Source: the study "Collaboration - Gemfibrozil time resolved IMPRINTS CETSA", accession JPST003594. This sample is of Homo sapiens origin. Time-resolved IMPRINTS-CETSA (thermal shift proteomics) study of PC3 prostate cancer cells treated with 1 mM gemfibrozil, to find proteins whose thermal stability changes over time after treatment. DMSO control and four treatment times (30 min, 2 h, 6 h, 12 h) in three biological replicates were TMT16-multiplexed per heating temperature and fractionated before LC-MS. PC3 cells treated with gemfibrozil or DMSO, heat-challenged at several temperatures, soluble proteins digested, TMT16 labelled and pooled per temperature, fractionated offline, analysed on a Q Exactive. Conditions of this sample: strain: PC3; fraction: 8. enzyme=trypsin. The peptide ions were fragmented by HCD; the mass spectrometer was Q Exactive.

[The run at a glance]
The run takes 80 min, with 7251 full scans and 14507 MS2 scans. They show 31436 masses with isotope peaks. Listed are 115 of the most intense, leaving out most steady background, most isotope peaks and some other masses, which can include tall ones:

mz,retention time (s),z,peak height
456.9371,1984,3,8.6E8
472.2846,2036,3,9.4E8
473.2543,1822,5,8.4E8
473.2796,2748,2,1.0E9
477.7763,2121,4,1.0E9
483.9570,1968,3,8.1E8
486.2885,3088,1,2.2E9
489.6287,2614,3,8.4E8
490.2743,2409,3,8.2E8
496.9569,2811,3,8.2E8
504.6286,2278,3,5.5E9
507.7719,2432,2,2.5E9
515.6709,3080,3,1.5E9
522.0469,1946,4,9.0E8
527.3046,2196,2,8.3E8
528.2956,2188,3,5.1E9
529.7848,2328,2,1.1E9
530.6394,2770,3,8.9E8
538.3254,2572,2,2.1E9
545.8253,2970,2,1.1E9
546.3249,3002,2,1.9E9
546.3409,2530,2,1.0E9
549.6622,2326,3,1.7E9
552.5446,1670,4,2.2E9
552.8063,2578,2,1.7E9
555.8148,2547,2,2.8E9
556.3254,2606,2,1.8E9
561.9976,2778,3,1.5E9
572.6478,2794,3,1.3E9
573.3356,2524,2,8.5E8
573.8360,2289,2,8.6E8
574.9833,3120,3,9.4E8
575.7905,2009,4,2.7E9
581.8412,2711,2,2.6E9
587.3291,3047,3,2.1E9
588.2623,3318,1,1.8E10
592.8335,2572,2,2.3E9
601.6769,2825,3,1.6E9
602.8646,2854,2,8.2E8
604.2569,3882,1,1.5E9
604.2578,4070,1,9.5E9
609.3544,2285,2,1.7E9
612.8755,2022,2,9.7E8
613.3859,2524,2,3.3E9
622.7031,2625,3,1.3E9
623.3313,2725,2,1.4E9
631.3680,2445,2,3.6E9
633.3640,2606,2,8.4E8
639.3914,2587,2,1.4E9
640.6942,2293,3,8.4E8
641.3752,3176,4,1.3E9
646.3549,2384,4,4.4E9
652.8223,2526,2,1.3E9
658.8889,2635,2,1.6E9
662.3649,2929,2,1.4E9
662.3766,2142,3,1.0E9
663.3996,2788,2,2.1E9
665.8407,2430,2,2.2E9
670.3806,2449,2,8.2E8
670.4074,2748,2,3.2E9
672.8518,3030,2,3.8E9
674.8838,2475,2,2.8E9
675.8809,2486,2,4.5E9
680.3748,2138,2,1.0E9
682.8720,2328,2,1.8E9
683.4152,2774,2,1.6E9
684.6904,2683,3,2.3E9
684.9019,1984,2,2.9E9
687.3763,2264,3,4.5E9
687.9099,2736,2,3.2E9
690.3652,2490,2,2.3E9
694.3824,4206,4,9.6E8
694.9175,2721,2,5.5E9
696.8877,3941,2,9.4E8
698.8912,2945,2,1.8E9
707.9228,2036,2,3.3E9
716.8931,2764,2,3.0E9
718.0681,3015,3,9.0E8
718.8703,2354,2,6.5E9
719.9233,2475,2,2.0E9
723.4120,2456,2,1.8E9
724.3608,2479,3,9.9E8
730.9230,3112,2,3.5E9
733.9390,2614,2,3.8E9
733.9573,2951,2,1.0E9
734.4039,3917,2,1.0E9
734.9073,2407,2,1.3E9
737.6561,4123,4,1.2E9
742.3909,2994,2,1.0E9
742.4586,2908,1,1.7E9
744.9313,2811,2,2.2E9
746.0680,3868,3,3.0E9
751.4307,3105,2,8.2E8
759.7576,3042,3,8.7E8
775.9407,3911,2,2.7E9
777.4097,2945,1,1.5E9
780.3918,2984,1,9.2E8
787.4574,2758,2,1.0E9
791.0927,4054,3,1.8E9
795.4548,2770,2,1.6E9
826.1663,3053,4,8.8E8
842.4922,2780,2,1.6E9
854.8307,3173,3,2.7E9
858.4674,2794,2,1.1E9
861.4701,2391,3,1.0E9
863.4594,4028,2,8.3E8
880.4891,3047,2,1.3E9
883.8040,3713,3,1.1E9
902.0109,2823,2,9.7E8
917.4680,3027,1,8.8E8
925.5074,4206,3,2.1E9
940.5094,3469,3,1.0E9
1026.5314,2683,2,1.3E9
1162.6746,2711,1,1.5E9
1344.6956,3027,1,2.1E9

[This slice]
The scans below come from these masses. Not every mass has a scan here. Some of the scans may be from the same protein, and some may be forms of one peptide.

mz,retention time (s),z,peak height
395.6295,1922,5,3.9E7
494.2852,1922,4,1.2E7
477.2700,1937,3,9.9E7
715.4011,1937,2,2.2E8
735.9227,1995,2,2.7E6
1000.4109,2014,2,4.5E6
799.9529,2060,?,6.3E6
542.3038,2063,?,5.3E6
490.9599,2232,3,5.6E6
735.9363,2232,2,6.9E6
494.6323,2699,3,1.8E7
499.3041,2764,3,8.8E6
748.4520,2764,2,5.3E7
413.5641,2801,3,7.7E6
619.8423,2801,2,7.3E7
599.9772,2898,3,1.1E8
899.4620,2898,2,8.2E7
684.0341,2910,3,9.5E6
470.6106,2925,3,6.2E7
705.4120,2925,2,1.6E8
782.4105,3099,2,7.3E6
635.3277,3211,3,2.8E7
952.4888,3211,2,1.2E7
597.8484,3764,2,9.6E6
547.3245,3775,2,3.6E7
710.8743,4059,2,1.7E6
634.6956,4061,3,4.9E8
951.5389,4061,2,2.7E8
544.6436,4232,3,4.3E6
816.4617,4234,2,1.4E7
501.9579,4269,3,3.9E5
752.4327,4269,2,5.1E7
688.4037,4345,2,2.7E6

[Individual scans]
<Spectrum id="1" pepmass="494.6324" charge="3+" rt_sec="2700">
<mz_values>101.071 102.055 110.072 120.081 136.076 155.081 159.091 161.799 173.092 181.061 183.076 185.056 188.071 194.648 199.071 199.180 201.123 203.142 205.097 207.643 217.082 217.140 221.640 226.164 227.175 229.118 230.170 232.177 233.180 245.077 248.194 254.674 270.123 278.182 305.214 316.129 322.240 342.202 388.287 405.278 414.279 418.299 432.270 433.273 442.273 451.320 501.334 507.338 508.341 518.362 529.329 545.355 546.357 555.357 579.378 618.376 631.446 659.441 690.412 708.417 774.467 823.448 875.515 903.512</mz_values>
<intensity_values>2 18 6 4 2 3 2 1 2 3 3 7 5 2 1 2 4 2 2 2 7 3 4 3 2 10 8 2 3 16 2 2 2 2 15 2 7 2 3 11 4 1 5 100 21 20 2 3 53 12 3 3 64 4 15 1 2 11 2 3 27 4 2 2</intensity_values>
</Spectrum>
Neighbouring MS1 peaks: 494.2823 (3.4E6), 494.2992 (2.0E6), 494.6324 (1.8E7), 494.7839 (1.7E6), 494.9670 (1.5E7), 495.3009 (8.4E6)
Proposed peptide: (+304.21)-QILDEAGK(+304.21) - 99%
Source protein: Vinculin (VCL, P18206)
Interpreted peaks: 101.071 Imm-Q; 102.055 Imm-E; 199.180 int. IL-28; 201.123 int. LD-28; 217.082 int. DE-28; 226.164 y1^2+; 227.175 int. IL; 229.118 int. LD; 245.077 int. DE; 254.674 y2^2+; 305.214 intact tag; 342.202 int. ILD; 405.278 a1; 433.273 b1; 451.320 y1; 508.341 y2; 518.362 a2; 529.329 b2-17; 546.357 b2; 579.378 y3; 631.446 a3; 659.441 b3; 690.412 y4-18; 708.417 y4; 774.467 b4; 823.448 y5; 875.515 a5; 903.512 b5

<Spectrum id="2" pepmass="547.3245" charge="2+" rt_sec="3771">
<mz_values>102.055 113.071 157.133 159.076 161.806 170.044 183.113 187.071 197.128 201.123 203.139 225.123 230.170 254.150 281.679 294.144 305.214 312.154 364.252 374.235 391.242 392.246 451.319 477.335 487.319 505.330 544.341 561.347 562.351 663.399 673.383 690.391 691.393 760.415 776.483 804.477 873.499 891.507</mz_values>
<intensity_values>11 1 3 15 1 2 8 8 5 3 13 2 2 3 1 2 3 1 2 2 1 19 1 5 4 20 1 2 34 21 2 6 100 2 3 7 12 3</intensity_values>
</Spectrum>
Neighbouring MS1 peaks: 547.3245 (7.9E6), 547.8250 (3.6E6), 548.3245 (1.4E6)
Proposed peptide: (+304.21)-SLGEISAL - 99%
Source protein: Vinculin (VCL, P18206)
Interpreted peaks: 102.055 Imm-E; 159.076 int. SA; 183.113 int. IS-18; 187.071 int. GE; 201.123 int. IS; 203.139 y2; 305.214 intact tag; 364.252 a1; 392.246 b1; 477.335 a2; 487.319 b2-18; 505.330 b2; 544.341 b3-18; 562.351 b3; 663.399 a4; 673.383 b4-18; 691.393 b4; 776.483 a5; 804.477 b5; 873.499 b6-18; 891.507 b6

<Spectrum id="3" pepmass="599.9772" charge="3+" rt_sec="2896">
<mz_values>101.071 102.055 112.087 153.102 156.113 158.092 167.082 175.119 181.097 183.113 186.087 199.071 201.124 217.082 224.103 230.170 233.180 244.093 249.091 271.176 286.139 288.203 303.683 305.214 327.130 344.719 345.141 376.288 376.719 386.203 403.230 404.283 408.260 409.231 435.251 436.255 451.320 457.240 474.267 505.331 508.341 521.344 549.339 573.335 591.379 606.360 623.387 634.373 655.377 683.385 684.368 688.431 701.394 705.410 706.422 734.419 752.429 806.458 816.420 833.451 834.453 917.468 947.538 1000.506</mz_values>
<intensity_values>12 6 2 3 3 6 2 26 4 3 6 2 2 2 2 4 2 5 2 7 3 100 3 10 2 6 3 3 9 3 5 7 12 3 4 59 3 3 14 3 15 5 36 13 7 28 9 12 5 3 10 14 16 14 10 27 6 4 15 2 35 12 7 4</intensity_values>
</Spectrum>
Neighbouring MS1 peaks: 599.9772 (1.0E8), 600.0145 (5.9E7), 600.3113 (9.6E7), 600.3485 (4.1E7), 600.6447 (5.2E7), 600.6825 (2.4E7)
Proposed peptide: (+304.21)-MLGQM(+15.99)TDQVADLR - 99%
Source protein: Vinculin (VCL, P18206)
Interpreted peaks: 101.071 Imm-Q; 112.087 Imm-R-17; 158.092 y1-17; 175.119 y1; 186.087 int. GQ; 199.071 int. TD-18; 217.082 int. TD; 244.093 int. DQ; 249.091 int. M(+15.99)T; 271.176 y2-17; 286.139 int. VAD; 288.203 y2; 305.214 intact tag; 327.130 int. TDQ-18; 345.141 int. TDQ; 386.203 y3-17; 403.230 y3; 408.260 a1; 436.255 b1; 457.240 y4-17; 474.267 y4; 521.344 a2; 549.339 b2; 573.335 y5; 606.360 b3; 683.385 y6-18; 684.368 y6-17; 701.394 y6; 706.422 a4; 734.419 b4; 816.420 y7; 917.468 y8; 1000.506 y9-64
Looks chimeric with: (+304.21)-VTEAEIVPM(+15.99)GK(+304.21) (3+), giving 451.320 y1; 505.331 b2; 508.341 y2; 634.373 b3; 655.377 y3; 705.410 b4; 752.429 y4; 834.453 b5; 947.538 b6

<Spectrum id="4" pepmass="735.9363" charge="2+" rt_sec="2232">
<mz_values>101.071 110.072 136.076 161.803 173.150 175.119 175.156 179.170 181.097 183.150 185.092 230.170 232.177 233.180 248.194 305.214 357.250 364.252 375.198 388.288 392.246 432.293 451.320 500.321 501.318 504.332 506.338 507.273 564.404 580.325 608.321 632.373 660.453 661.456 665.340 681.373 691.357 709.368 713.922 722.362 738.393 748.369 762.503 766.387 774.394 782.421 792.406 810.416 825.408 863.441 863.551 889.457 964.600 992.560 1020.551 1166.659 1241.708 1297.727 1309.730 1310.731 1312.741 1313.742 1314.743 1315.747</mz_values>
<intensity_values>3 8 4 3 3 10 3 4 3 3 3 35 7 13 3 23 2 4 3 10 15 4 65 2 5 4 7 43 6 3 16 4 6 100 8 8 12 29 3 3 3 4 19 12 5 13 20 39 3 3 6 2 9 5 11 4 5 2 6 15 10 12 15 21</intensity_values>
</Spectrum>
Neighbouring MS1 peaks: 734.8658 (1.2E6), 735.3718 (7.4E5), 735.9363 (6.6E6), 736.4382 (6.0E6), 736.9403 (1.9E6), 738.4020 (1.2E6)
Proposed peptide: (+304.21)-SDTTTPIK(+304.21) - 99%
Source protein: Vinculin (VCL, P18206)
Interpreted peaks: 305.214 intact tag; 364.252 a1; 392.246 b1; 451.320 y1; 507.273 b2; 564.404 y2; 580.325 a3; 608.321 b3; 661.456 y3; 681.373 a4; 691.357 b4-18; 709.368 b4; 762.503 y4; 782.421 a5; 792.406 b5-18; 810.416 b5; 863.551 y5; 889.457 b6-18; 964.600 y6; 992.560 a7; 1020.551 b7

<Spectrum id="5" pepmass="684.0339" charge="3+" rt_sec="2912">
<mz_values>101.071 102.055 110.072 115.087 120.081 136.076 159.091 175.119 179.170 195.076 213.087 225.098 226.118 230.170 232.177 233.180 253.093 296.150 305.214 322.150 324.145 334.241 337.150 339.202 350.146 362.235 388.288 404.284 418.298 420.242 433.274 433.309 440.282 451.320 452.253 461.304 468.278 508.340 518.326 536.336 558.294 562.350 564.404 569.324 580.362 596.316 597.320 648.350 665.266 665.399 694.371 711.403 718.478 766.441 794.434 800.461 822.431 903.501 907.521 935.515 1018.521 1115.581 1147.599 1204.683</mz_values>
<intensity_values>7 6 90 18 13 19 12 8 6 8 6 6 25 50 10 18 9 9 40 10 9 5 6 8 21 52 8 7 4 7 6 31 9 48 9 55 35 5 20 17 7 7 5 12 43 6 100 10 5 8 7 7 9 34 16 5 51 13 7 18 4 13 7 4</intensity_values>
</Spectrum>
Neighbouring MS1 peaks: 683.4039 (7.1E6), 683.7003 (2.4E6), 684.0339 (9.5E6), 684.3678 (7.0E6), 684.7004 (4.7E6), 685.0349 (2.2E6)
Proposed peptide: (+304.21)-YEPQLPDHWEK(+304.21) - 99%
Source protein: Laminin subunit beta-1 (LAMB1, P07942)
Interpreted peaks: 101.071 Imm-Q; 102.055 Imm-E; 110.072 Imm-H; 136.076 Imm-Y; 159.091 Imm-W; 213.087 int. PD; 225.098 int. DH-28; 226.118 int. PQ; 253.093 int. DH; 296.150 int. HW-28; 305.214 intact tag; 324.145 int. HW; 339.202 int. PQL; 350.146 int. PDH; 433.309 y1-18; 440.282 a1; 451.320 y1; 452.253 y4^2+; 468.278 b1; 558.294 y6^2+; 562.350 y2-18; 569.324 a2; 580.362 y2; 597.320 b2; 665.266 int. PDHWE; 694.371 b3; 766.441 y3; 794.434 a4; 822.431 b4; 903.501 y4; 907.521 a5; 935.515 b5; 1018.521 y5; 1115.581 y6; 1147.599 b7

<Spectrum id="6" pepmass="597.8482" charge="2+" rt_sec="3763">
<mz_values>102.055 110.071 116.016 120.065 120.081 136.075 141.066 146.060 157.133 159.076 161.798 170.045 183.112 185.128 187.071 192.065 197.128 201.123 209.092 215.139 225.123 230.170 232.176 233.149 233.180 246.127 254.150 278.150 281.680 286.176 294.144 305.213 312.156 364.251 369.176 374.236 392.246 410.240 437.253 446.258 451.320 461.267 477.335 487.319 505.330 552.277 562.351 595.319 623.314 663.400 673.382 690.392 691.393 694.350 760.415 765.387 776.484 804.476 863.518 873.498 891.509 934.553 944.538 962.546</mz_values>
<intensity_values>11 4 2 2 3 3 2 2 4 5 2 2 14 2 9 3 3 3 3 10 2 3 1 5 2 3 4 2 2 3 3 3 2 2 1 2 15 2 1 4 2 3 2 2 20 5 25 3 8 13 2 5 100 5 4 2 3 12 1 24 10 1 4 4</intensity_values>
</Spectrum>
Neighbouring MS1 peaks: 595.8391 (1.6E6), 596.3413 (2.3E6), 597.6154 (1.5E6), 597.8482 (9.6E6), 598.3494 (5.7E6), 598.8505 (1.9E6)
Relative to scan 2, the neutral mass is about 101.05 Da heavier. Shared peaks include that scan's b1, b2, b3, b4, b5 and b6.
Proposed peptide: (+304.21)-SLGEISALT - 99%
Source protein: Vinculin (VCL, P18206)
Interpreted peaks: 102.055 y1-18; 120.065 y1; 141.066 int. SA-18; 157.133 int. AL-28; 159.076 int. SA; 183.112 int. IS-18; 185.128 int. AL; 187.071 int. GE; 201.123 int. IS; 215.139 y2-18; 233.149 y2; 286.176 y3-18; 305.213 intact tag; 364.251 a1; 392.246 b1; 477.335 a2; 487.319 b2-18; 505.330 b2; 562.351 b3; 663.400 a4; 673.382 b4-18; 691.393 b4; 776.484 a5; 804.476 b5; 863.518 a6; 873.498 b6-18; 891.509 b6; 934.553 a7; 944.538 b7-18; 962.546 b7

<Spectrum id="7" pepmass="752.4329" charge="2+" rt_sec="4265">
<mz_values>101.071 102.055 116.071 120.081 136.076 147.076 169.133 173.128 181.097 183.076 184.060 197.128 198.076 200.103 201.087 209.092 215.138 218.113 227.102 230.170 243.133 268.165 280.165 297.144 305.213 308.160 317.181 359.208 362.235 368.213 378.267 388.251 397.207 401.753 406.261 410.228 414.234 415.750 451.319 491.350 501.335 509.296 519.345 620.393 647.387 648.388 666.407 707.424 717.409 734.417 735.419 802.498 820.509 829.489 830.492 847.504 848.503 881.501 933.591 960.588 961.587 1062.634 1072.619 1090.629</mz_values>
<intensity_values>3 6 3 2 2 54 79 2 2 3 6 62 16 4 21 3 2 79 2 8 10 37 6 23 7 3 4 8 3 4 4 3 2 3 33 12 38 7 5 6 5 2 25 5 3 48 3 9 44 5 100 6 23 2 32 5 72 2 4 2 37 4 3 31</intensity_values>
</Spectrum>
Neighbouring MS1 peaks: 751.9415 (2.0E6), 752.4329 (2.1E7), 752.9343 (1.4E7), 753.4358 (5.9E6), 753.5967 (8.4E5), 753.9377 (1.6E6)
Proposed peptide: (+304.21)-TIESILEPVAQ - 99%
Source protein: Vinculin (VCL, P18206)
Interpreted peaks: 101.071 Imm-Q; 102.055 Imm-E; 147.076 y1; 169.133 int. PV-28; 197.128 int. PV; 200.103 y2-18; 201.087 y2-17; 209.092 int. EP-18; 215.138 int. IE-28; 218.113 y2; 227.102 int. EP; 243.133 int. IE; 268.165 int. PVA; 305.213 intact tag; 317.181 y3; 378.267 a1; 397.207 y4-17; 406.261 b1; 414.234 y4; 491.350 a2; 501.335 b2-18; 519.345 b2; 620.393 a3; 648.388 b3; 707.424 a4; 717.409 b4-18; 735.419 b4; 820.509 a5; 830.492 b5-18; 848.503 b5; 933.591 a6; 961.587 b6; 1062.634 a7; 1072.619 b7-18; 1090.629 b7

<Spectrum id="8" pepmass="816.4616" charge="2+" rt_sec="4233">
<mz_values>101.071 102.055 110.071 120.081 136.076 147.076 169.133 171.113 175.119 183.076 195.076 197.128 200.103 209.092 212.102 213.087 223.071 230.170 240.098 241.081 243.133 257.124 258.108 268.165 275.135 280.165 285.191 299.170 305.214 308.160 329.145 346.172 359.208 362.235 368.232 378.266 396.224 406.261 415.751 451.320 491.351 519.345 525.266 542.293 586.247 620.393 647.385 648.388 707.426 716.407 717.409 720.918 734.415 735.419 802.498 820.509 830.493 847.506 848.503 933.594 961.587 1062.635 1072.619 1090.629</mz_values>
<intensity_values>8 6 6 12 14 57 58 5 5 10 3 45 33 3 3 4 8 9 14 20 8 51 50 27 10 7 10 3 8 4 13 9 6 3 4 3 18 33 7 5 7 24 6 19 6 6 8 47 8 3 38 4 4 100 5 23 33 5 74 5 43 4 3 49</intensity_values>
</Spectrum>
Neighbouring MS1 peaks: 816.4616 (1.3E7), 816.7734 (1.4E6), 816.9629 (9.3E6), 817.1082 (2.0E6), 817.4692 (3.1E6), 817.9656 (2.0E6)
Relative to scan 7, this peptide measures about 128.06 Da heavier. Shared peaks include that scan's b1, b2, b3, b4, b5, b6, b7 and y1. Moved by the same mass: that scan's y2 to 346.172 (y3 here), y4 to 542.293 (y5 here).
Proposed peptide: (+304.21)-TIESILEPVAQQ - 99%
Source protein: Vinculin (VCL, P18206)
Interpreted peaks: 101.071 Imm-Q; 102.055 Imm-E; 147.076 y1; 169.133 int. PV-28; 171.113 int. VA; 197.128 int. PV; 200.103 int. AQ; 243.133 int. IE; 257.124 y2-18; 258.108 y2-17; 268.165 int. PVA; 275.135 y2; 299.170 int. VAQ; 305.214 intact tag; 329.145 y3-17; 346.172 y3; 378.266 a1; 396.224 int. PVAQ; 406.261 b1; 491.351 a2; 519.345 b2; 525.266 y5-17; 542.293 y5; 620.393 a3; 648.388 b3; 707.426 a4; 717.409 b4-18; 735.419 b4; 820.509 a5; 830.493 b5-18; 848.503 b5; 933.594 a6; 961.587 b6; 1062.635 a7; 1072.619 b7-18; 1090.629 b7

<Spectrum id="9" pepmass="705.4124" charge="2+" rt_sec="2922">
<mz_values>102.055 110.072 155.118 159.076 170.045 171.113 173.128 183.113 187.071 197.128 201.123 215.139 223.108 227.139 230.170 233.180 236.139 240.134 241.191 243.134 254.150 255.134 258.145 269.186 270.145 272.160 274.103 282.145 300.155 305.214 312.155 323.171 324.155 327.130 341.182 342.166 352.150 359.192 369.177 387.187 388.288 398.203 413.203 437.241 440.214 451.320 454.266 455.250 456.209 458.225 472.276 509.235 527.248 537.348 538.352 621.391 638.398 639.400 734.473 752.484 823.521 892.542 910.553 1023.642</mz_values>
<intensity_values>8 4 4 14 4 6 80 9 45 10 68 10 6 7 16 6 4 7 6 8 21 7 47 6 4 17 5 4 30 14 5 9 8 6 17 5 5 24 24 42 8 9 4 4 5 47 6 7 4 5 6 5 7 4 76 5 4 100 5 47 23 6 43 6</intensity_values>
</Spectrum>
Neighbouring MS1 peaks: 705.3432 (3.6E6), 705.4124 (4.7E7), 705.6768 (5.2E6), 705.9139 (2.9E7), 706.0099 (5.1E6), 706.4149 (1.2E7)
Proposed peptide: SLGEISALTSK(+304.21) - 99%
Source protein: Vinculin (VCL, P18206)
Interpreted peaks: 102.055 Imm-E; 159.076 int. SA; 171.113 int. LG; 173.128 a2; 183.113 b2-18; 187.071 int. GE; 197.128 int. LT-18; 201.123 b2; 215.139 int. LT; 240.134 b3-18; 243.134 int. EI; 254.150 int. ISA-18; 258.145 b3; 272.160 int. ISA; 282.145 int. LGE-18; 300.155 int. LGE; 305.214 intact tag; 359.192 a4; 369.177 b4-18; 387.187 b4; 451.320 y1; 538.352 y2; 621.391 y3-18; 639.400 y3; 734.473 y4-18; 752.484 y4; 823.521 y5; 892.542 y6-18; 910.553 y6; 1023.642 y7

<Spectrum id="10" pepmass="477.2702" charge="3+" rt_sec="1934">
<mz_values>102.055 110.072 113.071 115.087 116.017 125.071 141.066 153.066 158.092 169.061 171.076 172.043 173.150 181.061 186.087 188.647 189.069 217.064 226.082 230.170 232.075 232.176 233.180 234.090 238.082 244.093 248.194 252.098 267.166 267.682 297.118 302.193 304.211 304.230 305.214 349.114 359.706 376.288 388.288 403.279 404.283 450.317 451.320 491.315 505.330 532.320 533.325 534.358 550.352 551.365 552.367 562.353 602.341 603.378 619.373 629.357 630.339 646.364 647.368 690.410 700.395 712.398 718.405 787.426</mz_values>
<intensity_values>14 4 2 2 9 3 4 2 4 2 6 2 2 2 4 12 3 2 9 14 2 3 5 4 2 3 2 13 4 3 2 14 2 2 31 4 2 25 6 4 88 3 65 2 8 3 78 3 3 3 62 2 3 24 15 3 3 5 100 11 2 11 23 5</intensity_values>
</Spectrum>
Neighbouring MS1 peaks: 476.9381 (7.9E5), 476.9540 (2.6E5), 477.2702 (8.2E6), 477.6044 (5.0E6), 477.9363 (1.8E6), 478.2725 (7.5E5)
Proposed peptide: (+304.21)-VENAC(+57.02)TK(+304.21) - 99%
Source protein: Vinculin (VCL, P18206)
Interpreted peaks: 102.055 Imm-E; 158.092 int. NA-28; 186.087 int. NA; 226.082 int. EN-18; 232.075 int. AC(+57.02); 244.093 int. EN; 267.682 y2-18^2+; 305.214 intact tag; 376.288 a1; 404.283 b1; 451.320 y1; 505.330 a2; 533.325 b2; 534.358 y2-18; 552.367 y2; 619.373 a3; 629.357 b3-18; 630.339 b3-17; 647.368 b3; 690.410 a4; 700.395 b4-18; 712.398 y3; 718.405 b4

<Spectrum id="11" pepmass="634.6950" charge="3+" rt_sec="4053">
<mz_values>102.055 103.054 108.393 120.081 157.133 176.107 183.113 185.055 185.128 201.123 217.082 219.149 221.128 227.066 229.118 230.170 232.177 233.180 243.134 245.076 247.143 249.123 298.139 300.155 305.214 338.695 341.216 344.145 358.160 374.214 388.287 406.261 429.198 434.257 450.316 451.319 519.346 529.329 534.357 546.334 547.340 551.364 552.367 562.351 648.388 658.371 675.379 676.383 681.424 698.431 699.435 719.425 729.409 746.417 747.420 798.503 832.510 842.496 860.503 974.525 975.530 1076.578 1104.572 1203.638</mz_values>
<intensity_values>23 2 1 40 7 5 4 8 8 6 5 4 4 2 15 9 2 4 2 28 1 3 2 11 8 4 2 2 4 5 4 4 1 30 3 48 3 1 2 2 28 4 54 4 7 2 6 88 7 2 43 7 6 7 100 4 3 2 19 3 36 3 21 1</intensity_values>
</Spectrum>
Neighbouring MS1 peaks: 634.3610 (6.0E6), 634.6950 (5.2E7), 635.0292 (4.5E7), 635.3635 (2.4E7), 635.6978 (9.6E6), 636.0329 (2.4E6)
Proposed peptide: (+304.21)-ELEALDEVFTK(+304.21) - 99%
Source protein: Neudesin (NENF, Q9UMX5)
Interpreted peaks: 102.055 Imm-E; 120.081 Imm-F; 157.133 int. AL-28; 185.128 int. AL; 201.123 int. LD-28; 217.082 int. DE-28; 219.149 int. VF-28; 221.128 int. FT-28; 227.066 int. DE-18; 229.118 int. LD; 243.134 int. LE; 245.076 int. DE; 247.143 int. VF; 249.123 int. FT; 300.155 int. ALD; 305.214 intact tag; 341.216 y3-18^2+; 344.145 int. DEV; 358.160 int. LDE; 406.261 a1; 429.198 int. EALD; 434.257 b1; 451.319 y1; 519.346 a2; 529.329 b2-18; 534.357 y2-18; 547.340 b2; 552.367 y2; 648.388 a3; 658.371 b3-18; 676.383 b3; 681.424 y3-18; 699.435 y3; 719.425 a4; 729.409 b4-18; 747.420 b4; 798.503 y4; 832.510 a5; 842.496 b5-18; 860.503 b5; 975.530 b6; 1076.578 a7; 1104.572 b7; 1203.638 b8

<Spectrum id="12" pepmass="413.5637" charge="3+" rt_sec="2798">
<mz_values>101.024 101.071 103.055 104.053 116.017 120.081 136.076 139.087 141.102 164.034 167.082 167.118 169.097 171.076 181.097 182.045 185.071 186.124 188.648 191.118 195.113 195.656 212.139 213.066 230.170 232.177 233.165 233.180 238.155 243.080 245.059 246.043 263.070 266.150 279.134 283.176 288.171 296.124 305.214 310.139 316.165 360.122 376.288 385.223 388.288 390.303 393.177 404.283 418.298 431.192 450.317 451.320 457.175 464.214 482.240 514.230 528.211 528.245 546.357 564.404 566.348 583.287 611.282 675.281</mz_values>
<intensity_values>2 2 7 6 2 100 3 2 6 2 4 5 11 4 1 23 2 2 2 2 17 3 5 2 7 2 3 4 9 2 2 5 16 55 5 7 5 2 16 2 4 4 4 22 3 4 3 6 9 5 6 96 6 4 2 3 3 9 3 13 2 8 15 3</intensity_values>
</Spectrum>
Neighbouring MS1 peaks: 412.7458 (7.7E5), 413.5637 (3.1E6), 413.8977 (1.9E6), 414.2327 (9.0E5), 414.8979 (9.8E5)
Proposed peptide: DM(+15.99)PPAFIK(+304.21) - 99%
Source protein: Vinculin (VCL, P18206)
Interpreted peaks: 104.053 Imm-M; 120.081 Imm-F; 141.102 int. PA-28; 167.118 int. PP-28; 169.097 int. PA; 195.113 int. PP; 245.059 b2-18; 263.070 b2; 266.150 int. PPA; 296.124 b3-64; 305.214 intact tag; 316.165 int. PAF; 360.122 b3; 393.177 b4-64; 451.320 y1; 457.175 b4; 464.214 b5-64; 528.211 b5; 564.404 y2; 611.282 b6-64; 675.281 b6

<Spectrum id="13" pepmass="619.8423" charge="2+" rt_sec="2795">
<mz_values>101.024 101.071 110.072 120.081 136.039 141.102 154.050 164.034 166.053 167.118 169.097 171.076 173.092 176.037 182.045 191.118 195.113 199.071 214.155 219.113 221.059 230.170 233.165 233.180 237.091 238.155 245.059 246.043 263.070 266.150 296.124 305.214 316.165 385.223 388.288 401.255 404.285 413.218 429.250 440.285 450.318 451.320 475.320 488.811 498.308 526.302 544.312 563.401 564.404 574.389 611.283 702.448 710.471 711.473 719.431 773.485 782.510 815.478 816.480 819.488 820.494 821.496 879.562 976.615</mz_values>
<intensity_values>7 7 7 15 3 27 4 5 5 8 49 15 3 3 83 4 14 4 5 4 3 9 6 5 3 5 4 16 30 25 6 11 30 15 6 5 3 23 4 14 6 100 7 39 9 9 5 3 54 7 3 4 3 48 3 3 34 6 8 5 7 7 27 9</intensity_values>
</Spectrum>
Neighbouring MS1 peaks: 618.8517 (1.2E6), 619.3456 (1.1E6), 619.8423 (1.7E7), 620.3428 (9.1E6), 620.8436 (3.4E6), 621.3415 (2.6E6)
Same neutral mass as scan 12, at another charge and at about the same time. Recurring here: scan 12's b2, y1 and y2.
Proposed peptide: DM(+15.99)PPAFIK(+304.21) - 99%
Source protein: Vinculin (VCL, P18206)
Interpreted peaks: 120.081 Imm-F; 141.102 int. PA-28; 167.118 int. PP-28; 169.097 int. PA; 191.118 int. AF-28; 195.113 int. PP; 199.071 b2-64; 219.113 int. AF; 245.059 b2-18; 263.070 b2; 266.150 int. PPA; 296.124 b3-64; 305.214 intact tag; 316.165 int. PAF; 413.218 int. PPAF; 429.250 int. PAFI; 440.285 y5^2+; 451.320 y1; 488.811 y6^2+; 526.302 int. PPAFI; 564.404 y2; 611.283 b6-64; 711.473 y3; 782.510 y4; 879.562 y5; 976.615 y6

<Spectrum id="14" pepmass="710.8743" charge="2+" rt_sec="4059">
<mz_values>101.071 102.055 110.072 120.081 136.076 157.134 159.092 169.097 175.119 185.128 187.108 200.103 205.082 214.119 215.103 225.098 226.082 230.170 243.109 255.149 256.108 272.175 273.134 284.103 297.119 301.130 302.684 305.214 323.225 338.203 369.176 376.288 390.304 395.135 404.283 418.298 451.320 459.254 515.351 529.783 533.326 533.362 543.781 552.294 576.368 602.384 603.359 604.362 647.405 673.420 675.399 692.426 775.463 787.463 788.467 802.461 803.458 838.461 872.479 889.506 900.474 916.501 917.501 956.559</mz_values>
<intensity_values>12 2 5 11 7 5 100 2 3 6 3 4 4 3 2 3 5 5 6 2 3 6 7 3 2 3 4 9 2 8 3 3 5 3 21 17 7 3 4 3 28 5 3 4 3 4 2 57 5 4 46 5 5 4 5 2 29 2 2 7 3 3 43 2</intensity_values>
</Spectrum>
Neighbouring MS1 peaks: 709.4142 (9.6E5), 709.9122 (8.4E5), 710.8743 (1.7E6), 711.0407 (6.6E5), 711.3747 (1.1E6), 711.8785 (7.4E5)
Proposed peptide: (+304.21)-IDAAQNWLAD - 99%
Source protein: Vinculin (VCL, P18206)
Interpreted peaks: 101.071 Imm-Q; 157.134 int. LA-28; 159.092 Imm-W; 185.128 int. LA; 200.103 int. AQ; 205.082 y2; 243.109 int. QN; 273.134 int. NW-28; 301.130 int. NW; 305.214 intact tag; 390.304 a1; 418.298 b1; 533.326 b2; 576.368 a3; 604.362 b3; 647.405 a4; 675.399 b4; 775.463 a5; 803.458 b5; 889.506 a6; 900.474 b6-17; 917.501 b6

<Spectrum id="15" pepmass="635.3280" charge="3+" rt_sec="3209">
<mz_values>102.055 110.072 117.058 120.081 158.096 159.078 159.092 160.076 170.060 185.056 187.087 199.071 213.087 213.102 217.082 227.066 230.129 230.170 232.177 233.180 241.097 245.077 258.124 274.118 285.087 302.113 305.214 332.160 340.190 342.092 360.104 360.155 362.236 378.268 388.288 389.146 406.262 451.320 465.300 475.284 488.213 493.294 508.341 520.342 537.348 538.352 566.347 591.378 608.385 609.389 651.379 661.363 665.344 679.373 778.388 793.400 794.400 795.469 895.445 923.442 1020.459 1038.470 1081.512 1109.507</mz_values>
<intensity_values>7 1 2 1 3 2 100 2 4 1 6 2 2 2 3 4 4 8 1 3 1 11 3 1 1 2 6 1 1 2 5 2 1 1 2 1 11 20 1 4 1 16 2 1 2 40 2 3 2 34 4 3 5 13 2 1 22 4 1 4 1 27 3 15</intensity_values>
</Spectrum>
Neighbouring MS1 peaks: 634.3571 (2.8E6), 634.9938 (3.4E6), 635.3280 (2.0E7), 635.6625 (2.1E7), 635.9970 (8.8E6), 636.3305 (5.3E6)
Proposed peptide: (+304.21)-TSWDEDAWASK(+304.21) - 99%
Source protein: Vinculin (VCL, P18206)
Interpreted peaks: 102.055 Imm-E; 159.078 int. AS; 159.092 Imm-W; 217.082 int. DE-28; 227.066 int. DE-18; 230.129 int. AW-28; 245.077 int. DE; 258.124 int. AW; 274.118 int. SW; 302.113 int. WD; 305.214 intact tag; 342.092 int. DED-18; 360.104 int. DED; 378.268 a1; 389.146 int. SWD; 406.262 b1; 451.320 y1; 465.300 a2; 475.284 b2-18; 493.294 b2; 520.342 y2-18; 538.352 y2; 591.378 y3-18; 609.389 y3; 651.379 a3; 661.363 b3-18; 679.373 b3; 794.400 b4; 795.469 y4; 895.445 a5; 923.442 b5; 1020.459 b6-18; 1038.470 b6; 1081.512 a7; 1109.507 b7

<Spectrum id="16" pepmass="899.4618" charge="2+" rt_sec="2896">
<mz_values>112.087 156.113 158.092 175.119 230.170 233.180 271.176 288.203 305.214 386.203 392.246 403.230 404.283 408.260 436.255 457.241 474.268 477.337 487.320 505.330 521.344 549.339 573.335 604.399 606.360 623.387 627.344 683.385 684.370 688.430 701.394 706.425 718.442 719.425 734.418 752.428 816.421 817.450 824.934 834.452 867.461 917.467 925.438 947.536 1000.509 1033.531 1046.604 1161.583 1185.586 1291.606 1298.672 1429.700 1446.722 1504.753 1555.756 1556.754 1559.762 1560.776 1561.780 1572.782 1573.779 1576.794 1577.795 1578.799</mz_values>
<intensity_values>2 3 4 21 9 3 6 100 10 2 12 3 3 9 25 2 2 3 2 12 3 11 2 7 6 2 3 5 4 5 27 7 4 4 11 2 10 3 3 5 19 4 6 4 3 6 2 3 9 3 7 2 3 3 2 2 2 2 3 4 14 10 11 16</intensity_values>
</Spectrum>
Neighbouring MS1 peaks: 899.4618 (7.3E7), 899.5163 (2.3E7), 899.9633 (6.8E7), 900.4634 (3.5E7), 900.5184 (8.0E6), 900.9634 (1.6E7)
The same neutral mass as scan 3, in a different charge state and at about the same time. The peaks in common include scan 3's y1, y2, y3, y4, y5, y6, y7 and y8.
Proposed peptide: (+304.21)-MLGQM(+15.99)TDQVADLR - 99%
Source protein: Vinculin (VCL, P18206)
Interpreted peaks: 112.087 Imm-R-17; 158.092 y1-17; 175.119 y1; 271.176 y2-17; 288.203 y2; 305.214 intact tag; 386.203 y3-17; 403.230 y3; 408.260 a1; 436.255 b1; 457.241 y4-17; 474.268 y4; 521.344 a2; 549.339 b2; 573.335 y5; 606.360 b3; 683.385 y6-18; 684.370 y6-17; 701.394 y6; 706.425 a4; 734.418 b4; 816.421 y7; 867.461 precursor-64^2+; 917.467 y8; 1000.509 y9-64; 1033.531 b7-64; 1161.583 b8-64; 1185.586 y11-64; 1298.672 y12-64; 1446.722 b11-64
Looks chimeric with: (+304.21)-VTEAEIVPM(+15.99)GK(+304.21) (2+), giving 505.330 b2; 752.428 y4; 834.452 b5; 947.536 b6; 1046.604 b7

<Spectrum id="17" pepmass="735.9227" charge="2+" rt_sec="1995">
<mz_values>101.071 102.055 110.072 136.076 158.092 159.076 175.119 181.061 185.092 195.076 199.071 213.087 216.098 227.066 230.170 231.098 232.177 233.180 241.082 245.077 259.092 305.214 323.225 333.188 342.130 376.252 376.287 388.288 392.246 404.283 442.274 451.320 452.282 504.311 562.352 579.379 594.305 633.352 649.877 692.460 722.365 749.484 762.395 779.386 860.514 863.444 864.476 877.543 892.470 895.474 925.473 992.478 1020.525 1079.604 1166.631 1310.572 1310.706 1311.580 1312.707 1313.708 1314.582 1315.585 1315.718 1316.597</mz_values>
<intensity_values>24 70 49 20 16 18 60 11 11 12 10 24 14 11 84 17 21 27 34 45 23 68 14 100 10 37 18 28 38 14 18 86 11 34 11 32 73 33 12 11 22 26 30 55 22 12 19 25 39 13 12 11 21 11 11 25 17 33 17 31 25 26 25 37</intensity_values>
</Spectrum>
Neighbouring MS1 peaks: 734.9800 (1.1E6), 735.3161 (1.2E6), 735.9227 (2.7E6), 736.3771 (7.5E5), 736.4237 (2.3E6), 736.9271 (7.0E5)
Proposed peptide: (+304.21)-SSDQGLQK(+304.21) - 99%
Source protein: G patch domain-containing protein 8 (GPATCH8, Q9UKJ3)
Interpreted peaks: 101.071 Imm-Q; 305.214 intact tag; 392.246 b1; 451.320 y1; 562.352 y2-17; 579.379 y2; 594.305 b3; 692.460 y3; 722.365 b4; 749.484 y4; 779.386 b5; 860.514 y5-17; 864.476 a6; 877.543 y5; 892.470 b6; 1020.525 b7; 1079.604 y7

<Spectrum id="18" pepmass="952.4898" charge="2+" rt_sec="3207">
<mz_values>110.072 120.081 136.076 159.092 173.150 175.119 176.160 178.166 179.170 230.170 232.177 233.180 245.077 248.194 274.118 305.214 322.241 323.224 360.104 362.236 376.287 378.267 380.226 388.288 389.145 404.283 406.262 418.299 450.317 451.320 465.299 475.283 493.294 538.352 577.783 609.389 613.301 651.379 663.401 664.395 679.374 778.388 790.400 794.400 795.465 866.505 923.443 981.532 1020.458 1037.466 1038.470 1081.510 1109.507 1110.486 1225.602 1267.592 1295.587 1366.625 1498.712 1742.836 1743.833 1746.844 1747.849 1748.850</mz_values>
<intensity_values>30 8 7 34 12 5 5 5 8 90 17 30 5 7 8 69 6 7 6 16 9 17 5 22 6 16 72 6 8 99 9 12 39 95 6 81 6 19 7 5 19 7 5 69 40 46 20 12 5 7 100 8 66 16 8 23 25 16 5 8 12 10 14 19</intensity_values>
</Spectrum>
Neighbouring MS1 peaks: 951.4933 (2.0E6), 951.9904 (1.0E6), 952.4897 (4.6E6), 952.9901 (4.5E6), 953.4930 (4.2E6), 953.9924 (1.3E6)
The same neutral mass as scan 15, at another charge and at about the same time. Recurring here: that scan's b4, b5, b6, b7, y1, y2, y3 and y4.
Proposed peptide: (+304.21)-TSWDEDAWASK(+304.21) - 99%
Source protein: Vinculin (VCL, P18206)
Interpreted peaks: 159.092 Imm-W; 245.077 int. DE; 274.118 int. SW; 305.214 intact tag; 360.104 int. DED; 378.267 a1; 389.145 int. SWD; 406.262 b1; 451.320 y1; 465.299 a2; 475.283 b2-18; 493.294 b2; 538.352 y2; 609.389 y3; 613.301 y8^2+; 651.379 a3; 679.374 b3; 794.400 b4; 795.465 y4; 866.505 y5; 923.443 b5; 981.532 y6; 1020.458 b6-18; 1038.470 b6; 1081.510 a7; 1109.507 b7; 1225.602 y8; 1267.592 a8; 1295.587 b8; 1366.625 b9; 1498.712 y10

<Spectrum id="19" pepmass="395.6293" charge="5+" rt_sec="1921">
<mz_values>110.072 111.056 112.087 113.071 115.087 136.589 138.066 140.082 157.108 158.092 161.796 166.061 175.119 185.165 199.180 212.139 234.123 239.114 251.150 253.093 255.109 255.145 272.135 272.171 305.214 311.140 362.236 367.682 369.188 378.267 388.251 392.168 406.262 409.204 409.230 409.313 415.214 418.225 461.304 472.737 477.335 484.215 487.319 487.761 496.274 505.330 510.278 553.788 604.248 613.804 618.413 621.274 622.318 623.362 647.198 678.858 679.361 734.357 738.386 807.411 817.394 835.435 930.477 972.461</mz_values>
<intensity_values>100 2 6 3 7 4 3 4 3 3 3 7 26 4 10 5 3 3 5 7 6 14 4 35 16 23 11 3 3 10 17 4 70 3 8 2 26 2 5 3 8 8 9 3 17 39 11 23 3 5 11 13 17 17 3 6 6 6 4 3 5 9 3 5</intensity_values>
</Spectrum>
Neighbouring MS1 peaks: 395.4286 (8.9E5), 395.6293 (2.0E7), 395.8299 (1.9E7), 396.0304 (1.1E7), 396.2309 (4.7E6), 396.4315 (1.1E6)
Proposed peptide: (+304.21)-TVIIHDRPDITHPR - 99%
Source protein: SAFB-like transcription modulator (SLTM, Q9NWH9)
Interpreted peaks: 110.072 Imm-H; 112.087 Imm-R-17; 136.589 y2^2+; 157.108 y1-18; 158.092 y1-17; 175.119 y1; 239.114 int. TH; 251.150 int. IH; 253.093 int. HD; 255.145 y2-17; 272.135 int. DR; 272.171 y2; 305.214 intact tag; 369.188 int. DRP; 378.267 a1; 406.262 b1; 409.230 y3; 415.214 y10^3+; 418.225 y7^2+; 477.335 a2; 484.215 int. DRPD; 487.319 b2-18; 487.761 y8-17^2+; 496.274 y8^2+; 505.330 b2; 510.278 y4; 553.788 y9^2+; 613.804 y10-17^2+; 618.413 b3; 622.318 y10^2+; 623.362 y5; 678.858 y11^2+; 679.361 y11^2+ isotope; 738.386 y6; 835.435 y7

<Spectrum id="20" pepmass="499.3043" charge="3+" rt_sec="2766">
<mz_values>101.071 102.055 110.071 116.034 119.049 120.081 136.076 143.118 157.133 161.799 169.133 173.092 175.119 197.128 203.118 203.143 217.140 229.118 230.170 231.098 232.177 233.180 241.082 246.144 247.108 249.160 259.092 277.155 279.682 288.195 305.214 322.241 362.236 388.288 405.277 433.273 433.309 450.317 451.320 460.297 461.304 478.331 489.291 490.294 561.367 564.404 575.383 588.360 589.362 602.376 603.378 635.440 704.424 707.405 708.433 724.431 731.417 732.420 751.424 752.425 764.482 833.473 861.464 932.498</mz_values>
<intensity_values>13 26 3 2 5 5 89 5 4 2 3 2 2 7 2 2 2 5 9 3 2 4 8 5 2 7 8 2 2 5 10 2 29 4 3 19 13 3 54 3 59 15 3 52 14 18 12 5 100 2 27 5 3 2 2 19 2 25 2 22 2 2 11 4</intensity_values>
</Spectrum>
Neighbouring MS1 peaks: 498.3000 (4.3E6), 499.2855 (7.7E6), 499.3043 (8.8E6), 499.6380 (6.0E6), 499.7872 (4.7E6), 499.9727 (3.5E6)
Proposed peptide: (+304.21)-QGIEEALK(+304.21) - 99%
Source protein: Vinculin (VCL, P18206)
Interpreted peaks: 101.071 Imm-Q; 102.055 Imm-E; 305.214 intact tag; 405.277 a1; 433.273 b1; 433.309 y1-18; 451.320 y1; 490.294 b2; 564.404 y2; 575.383 a3; 603.378 b3; 635.440 y3; 704.424 a4; 732.420 b4; 764.482 y4; 833.473 a5; 861.464 b5; 932.498 b6

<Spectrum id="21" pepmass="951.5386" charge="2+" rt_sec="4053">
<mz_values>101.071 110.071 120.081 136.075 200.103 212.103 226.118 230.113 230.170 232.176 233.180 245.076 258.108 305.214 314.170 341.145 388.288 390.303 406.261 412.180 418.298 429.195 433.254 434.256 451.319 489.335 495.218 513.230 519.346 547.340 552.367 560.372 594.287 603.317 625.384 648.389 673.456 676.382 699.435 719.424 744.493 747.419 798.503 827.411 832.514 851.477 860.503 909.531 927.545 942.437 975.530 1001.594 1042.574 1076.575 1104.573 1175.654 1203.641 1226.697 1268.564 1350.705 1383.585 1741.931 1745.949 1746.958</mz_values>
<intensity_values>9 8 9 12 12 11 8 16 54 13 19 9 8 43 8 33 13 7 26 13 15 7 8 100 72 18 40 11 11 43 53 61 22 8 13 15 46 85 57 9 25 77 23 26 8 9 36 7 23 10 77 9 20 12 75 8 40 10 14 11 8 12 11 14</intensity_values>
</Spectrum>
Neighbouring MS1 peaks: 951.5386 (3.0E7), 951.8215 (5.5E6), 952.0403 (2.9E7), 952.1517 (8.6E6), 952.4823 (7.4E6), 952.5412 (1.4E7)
Same neutral mass as scan 11, in a different charge state and at about the same time. Shared peaks include scan 11's b5, b6, b7, b8, y1, y2, y3 and y4.
Proposed peptide: (+304.21)-ELEALDEVFTK(+304.21) - 99%
Source protein: Neudesin (NENF, Q9UMX5)
Interpreted peaks: 120.081 Imm-F; 245.076 int. DE; 305.214 intact tag; 314.170 int. LEA; 406.261 a1; 429.195 int. EALD; 434.256 b1; 451.319 y1; 519.346 a2; 547.340 b2; 552.367 y2; 648.389 a3; 676.382 b3; 699.435 y3; 719.424 a4; 747.419 b4; 798.503 y4; 832.514 a5; 860.503 b5; 909.531 y5-18; 927.545 y5; 975.530 b6; 1042.574 y6; 1076.575 a7; 1104.573 b7; 1203.641 b8; 1226.697 y8; 1350.705 b9

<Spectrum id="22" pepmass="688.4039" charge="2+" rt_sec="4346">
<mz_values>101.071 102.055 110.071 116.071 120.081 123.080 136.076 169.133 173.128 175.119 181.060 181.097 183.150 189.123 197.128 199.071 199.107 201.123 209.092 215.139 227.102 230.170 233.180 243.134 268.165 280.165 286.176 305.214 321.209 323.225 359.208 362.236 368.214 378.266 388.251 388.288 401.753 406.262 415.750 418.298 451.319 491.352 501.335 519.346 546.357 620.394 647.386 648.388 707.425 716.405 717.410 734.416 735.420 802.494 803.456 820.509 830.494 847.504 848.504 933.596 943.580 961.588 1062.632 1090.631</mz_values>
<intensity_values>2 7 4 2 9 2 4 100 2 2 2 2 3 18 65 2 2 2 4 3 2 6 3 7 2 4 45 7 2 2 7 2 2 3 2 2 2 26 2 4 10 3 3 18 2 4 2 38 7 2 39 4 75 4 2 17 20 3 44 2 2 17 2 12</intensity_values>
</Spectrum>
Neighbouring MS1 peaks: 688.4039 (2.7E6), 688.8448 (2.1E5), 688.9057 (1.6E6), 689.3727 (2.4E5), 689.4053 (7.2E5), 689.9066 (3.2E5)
Relative to scan 7, the neutral mass is about 128.06 Da lighter. Recurring here: scan 7's b1, b2, b3, b4, b5, b6 and b7. Moved by the same mass: that scan's y3 to 189.123 (y2 here), y4 to 286.176 (y3 here).
Proposed peptide: (+304.21)-TIESILEPVA - 99%
Source protein: Vinculin (VCL, P18206)
Interpreted peaks: 102.055 Imm-E; 169.133 int. PV-28; 173.128 int. SI-28; 189.123 y2; 197.128 int. PV; 199.107 int. EP-28; 201.123 int. SI; 209.092 int. EP-18; 215.139 int. IE-28; 227.102 int. EP; 243.134 int. IE; 268.165 y3-18; 286.176 y3; 305.214 intact tag; 378.266 a1; 406.262 b1; 491.352 a2; 501.335 b2-18; 519.346 b2; 620.394 a3; 648.388 b3; 707.425 a4; 717.410 b4-18; 735.420 b4; 820.509 a5; 830.494 b5-18; 848.504 b5; 933.596 a6; 943.580 b6-18; 961.588 b6; 1062.632 a7; 1090.631 b7

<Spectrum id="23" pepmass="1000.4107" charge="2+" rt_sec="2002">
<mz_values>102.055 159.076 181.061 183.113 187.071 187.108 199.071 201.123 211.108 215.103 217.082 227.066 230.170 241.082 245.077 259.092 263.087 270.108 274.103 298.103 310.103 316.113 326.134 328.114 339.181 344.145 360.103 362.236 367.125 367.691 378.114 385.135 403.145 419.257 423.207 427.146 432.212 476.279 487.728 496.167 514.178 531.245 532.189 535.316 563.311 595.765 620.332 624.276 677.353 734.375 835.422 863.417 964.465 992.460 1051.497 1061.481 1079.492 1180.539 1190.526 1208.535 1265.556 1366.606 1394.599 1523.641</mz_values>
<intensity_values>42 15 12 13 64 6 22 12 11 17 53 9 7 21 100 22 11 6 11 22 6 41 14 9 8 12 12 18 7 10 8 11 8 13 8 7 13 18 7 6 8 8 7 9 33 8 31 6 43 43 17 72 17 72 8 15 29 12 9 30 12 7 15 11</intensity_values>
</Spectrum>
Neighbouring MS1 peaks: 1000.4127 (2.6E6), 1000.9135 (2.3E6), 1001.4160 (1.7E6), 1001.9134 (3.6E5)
Proposed peptide: (+304.21)-GGGSGGGEESEGEEVDED - 99%
Source protein: Transcriptional regulator protein Pur-beta (PURB, Q96QR8)
Interpreted peaks: 102.055 Imm-E; 159.076 int. GE-28; 187.071 int. GE; 187.108 int. VD-28; 199.071 int. ES-18; 215.103 int. VD; 217.082 int. ES; 241.082 int. EE-18; 245.077 y2-18; 259.092 int. EE; 263.087 y2; 274.103 int. SEG; 298.103 int. GEE-18; 316.113 int. GEE; 326.134 int. EVD-18; 344.145 int. EVD; 360.103 y3-18; 362.236 b1; 378.114 y3; 403.145 int. GEES; 419.257 b2; 476.279 b3; 535.316 a4; 563.311 b4; 620.332 b5; 677.353 b6; 734.375 b7; 835.422 a8; 863.417 b8; 964.465 a9; 992.460 b9; 1051.497 a10; 1061.481 b10-18; 1079.492 b10; 1180.539 a11; 1190.526 b11-18; 1208.535 b11; 1265.556 b12; 1366.606 a13; 1394.599 b13; 1523.641 b14

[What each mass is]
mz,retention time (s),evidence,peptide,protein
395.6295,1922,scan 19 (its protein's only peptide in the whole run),(+304.21)-TVIIHDRPDITHPR,SLTM (rests on one peptide)
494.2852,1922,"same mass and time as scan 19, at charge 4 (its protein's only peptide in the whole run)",(+304.21)-TVIIHDRPDITHPR,SLTM (rests on one peptide)
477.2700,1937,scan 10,(+304.21)-VENAC(+57.02)TK(+304.21),VCL
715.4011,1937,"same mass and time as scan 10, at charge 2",(+304.21)-VENAC(+57.02)TK(+304.21),VCL
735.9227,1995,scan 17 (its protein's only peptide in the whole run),(+304.21)-SSDQGLQK(+304.21),GPATCH8 (rests on one peptide)
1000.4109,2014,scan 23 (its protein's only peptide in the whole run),(+304.21)-GGGSGGGEESEGEEVDED,PURB (rests on one peptide)
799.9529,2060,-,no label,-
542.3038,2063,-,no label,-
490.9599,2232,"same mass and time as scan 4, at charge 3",(+304.21)-SDTTTPIK(+304.21),VCL
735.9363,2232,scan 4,(+304.21)-SDTTTPIK(+304.21),VCL
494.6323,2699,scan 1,(+304.21)-QILDEAGK(+304.21),VCL
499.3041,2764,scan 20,(+304.21)-QGIEEALK(+304.21),VCL
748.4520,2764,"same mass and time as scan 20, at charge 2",(+304.21)-QGIEEALK(+304.21),VCL
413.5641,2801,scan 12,DM(+15.99)PPAFIK(+304.21),VCL
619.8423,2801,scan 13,DM(+15.99)PPAFIK(+304.21),VCL
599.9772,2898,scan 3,(+304.21)-MLGQM(+15.99)TDQVADLR,VCL
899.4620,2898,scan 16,(+304.21)-MLGQM(+15.99)TDQVADLR,VCL
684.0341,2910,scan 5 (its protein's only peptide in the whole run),(+304.21)-YEPQLPDHWEK(+304.21),LAMB1 (rests on one peptide)
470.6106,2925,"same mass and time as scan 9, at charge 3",SLGEISALTSK(+304.21),VCL
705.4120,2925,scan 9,SLGEISALTSK(+304.21),VCL
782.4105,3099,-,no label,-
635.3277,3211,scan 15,(+304.21)-TSWDEDAWASK(+304.21),VCL
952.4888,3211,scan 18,(+304.21)-TSWDEDAWASK(+304.21),VCL
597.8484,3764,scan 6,(+304.21)-SLGEISALT,VCL
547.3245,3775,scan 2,(+304.21)-SLGEISAL,VCL
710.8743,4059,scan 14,(+304.21)-IDAAQNWLAD,VCL
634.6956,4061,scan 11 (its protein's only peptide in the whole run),(+304.21)-ELEALDEVFTK(+304.21),NENF (rests on one peptide)
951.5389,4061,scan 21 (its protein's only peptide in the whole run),(+304.21)-ELEALDEVFTK(+304.21),NENF (rests on one peptide)
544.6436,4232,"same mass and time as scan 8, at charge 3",(+304.21)-TIESILEPVAQQ,VCL
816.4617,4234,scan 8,(+304.21)-TIESILEPVAQQ,VCL
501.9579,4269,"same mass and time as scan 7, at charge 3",(+304.21)-TIESILEPVAQ,VCL
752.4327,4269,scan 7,(+304.21)-TIESILEPVAQ,VCL
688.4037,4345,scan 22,(+304.21)-TIESILEPVA,VCL

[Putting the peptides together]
- Scans 1, 2, 3, 4, 6, 7, 8, 9, 10, 12, 13, 14, 15, 16, 18, 20 and 22: 14 peptides of Vinculin (VCL, P18206). These scans cover residues 8-19, 73-87, 221-228, 251-261, 301-308, 327-339, 388-397, 434-444 and 600-607 of its 1134 residues.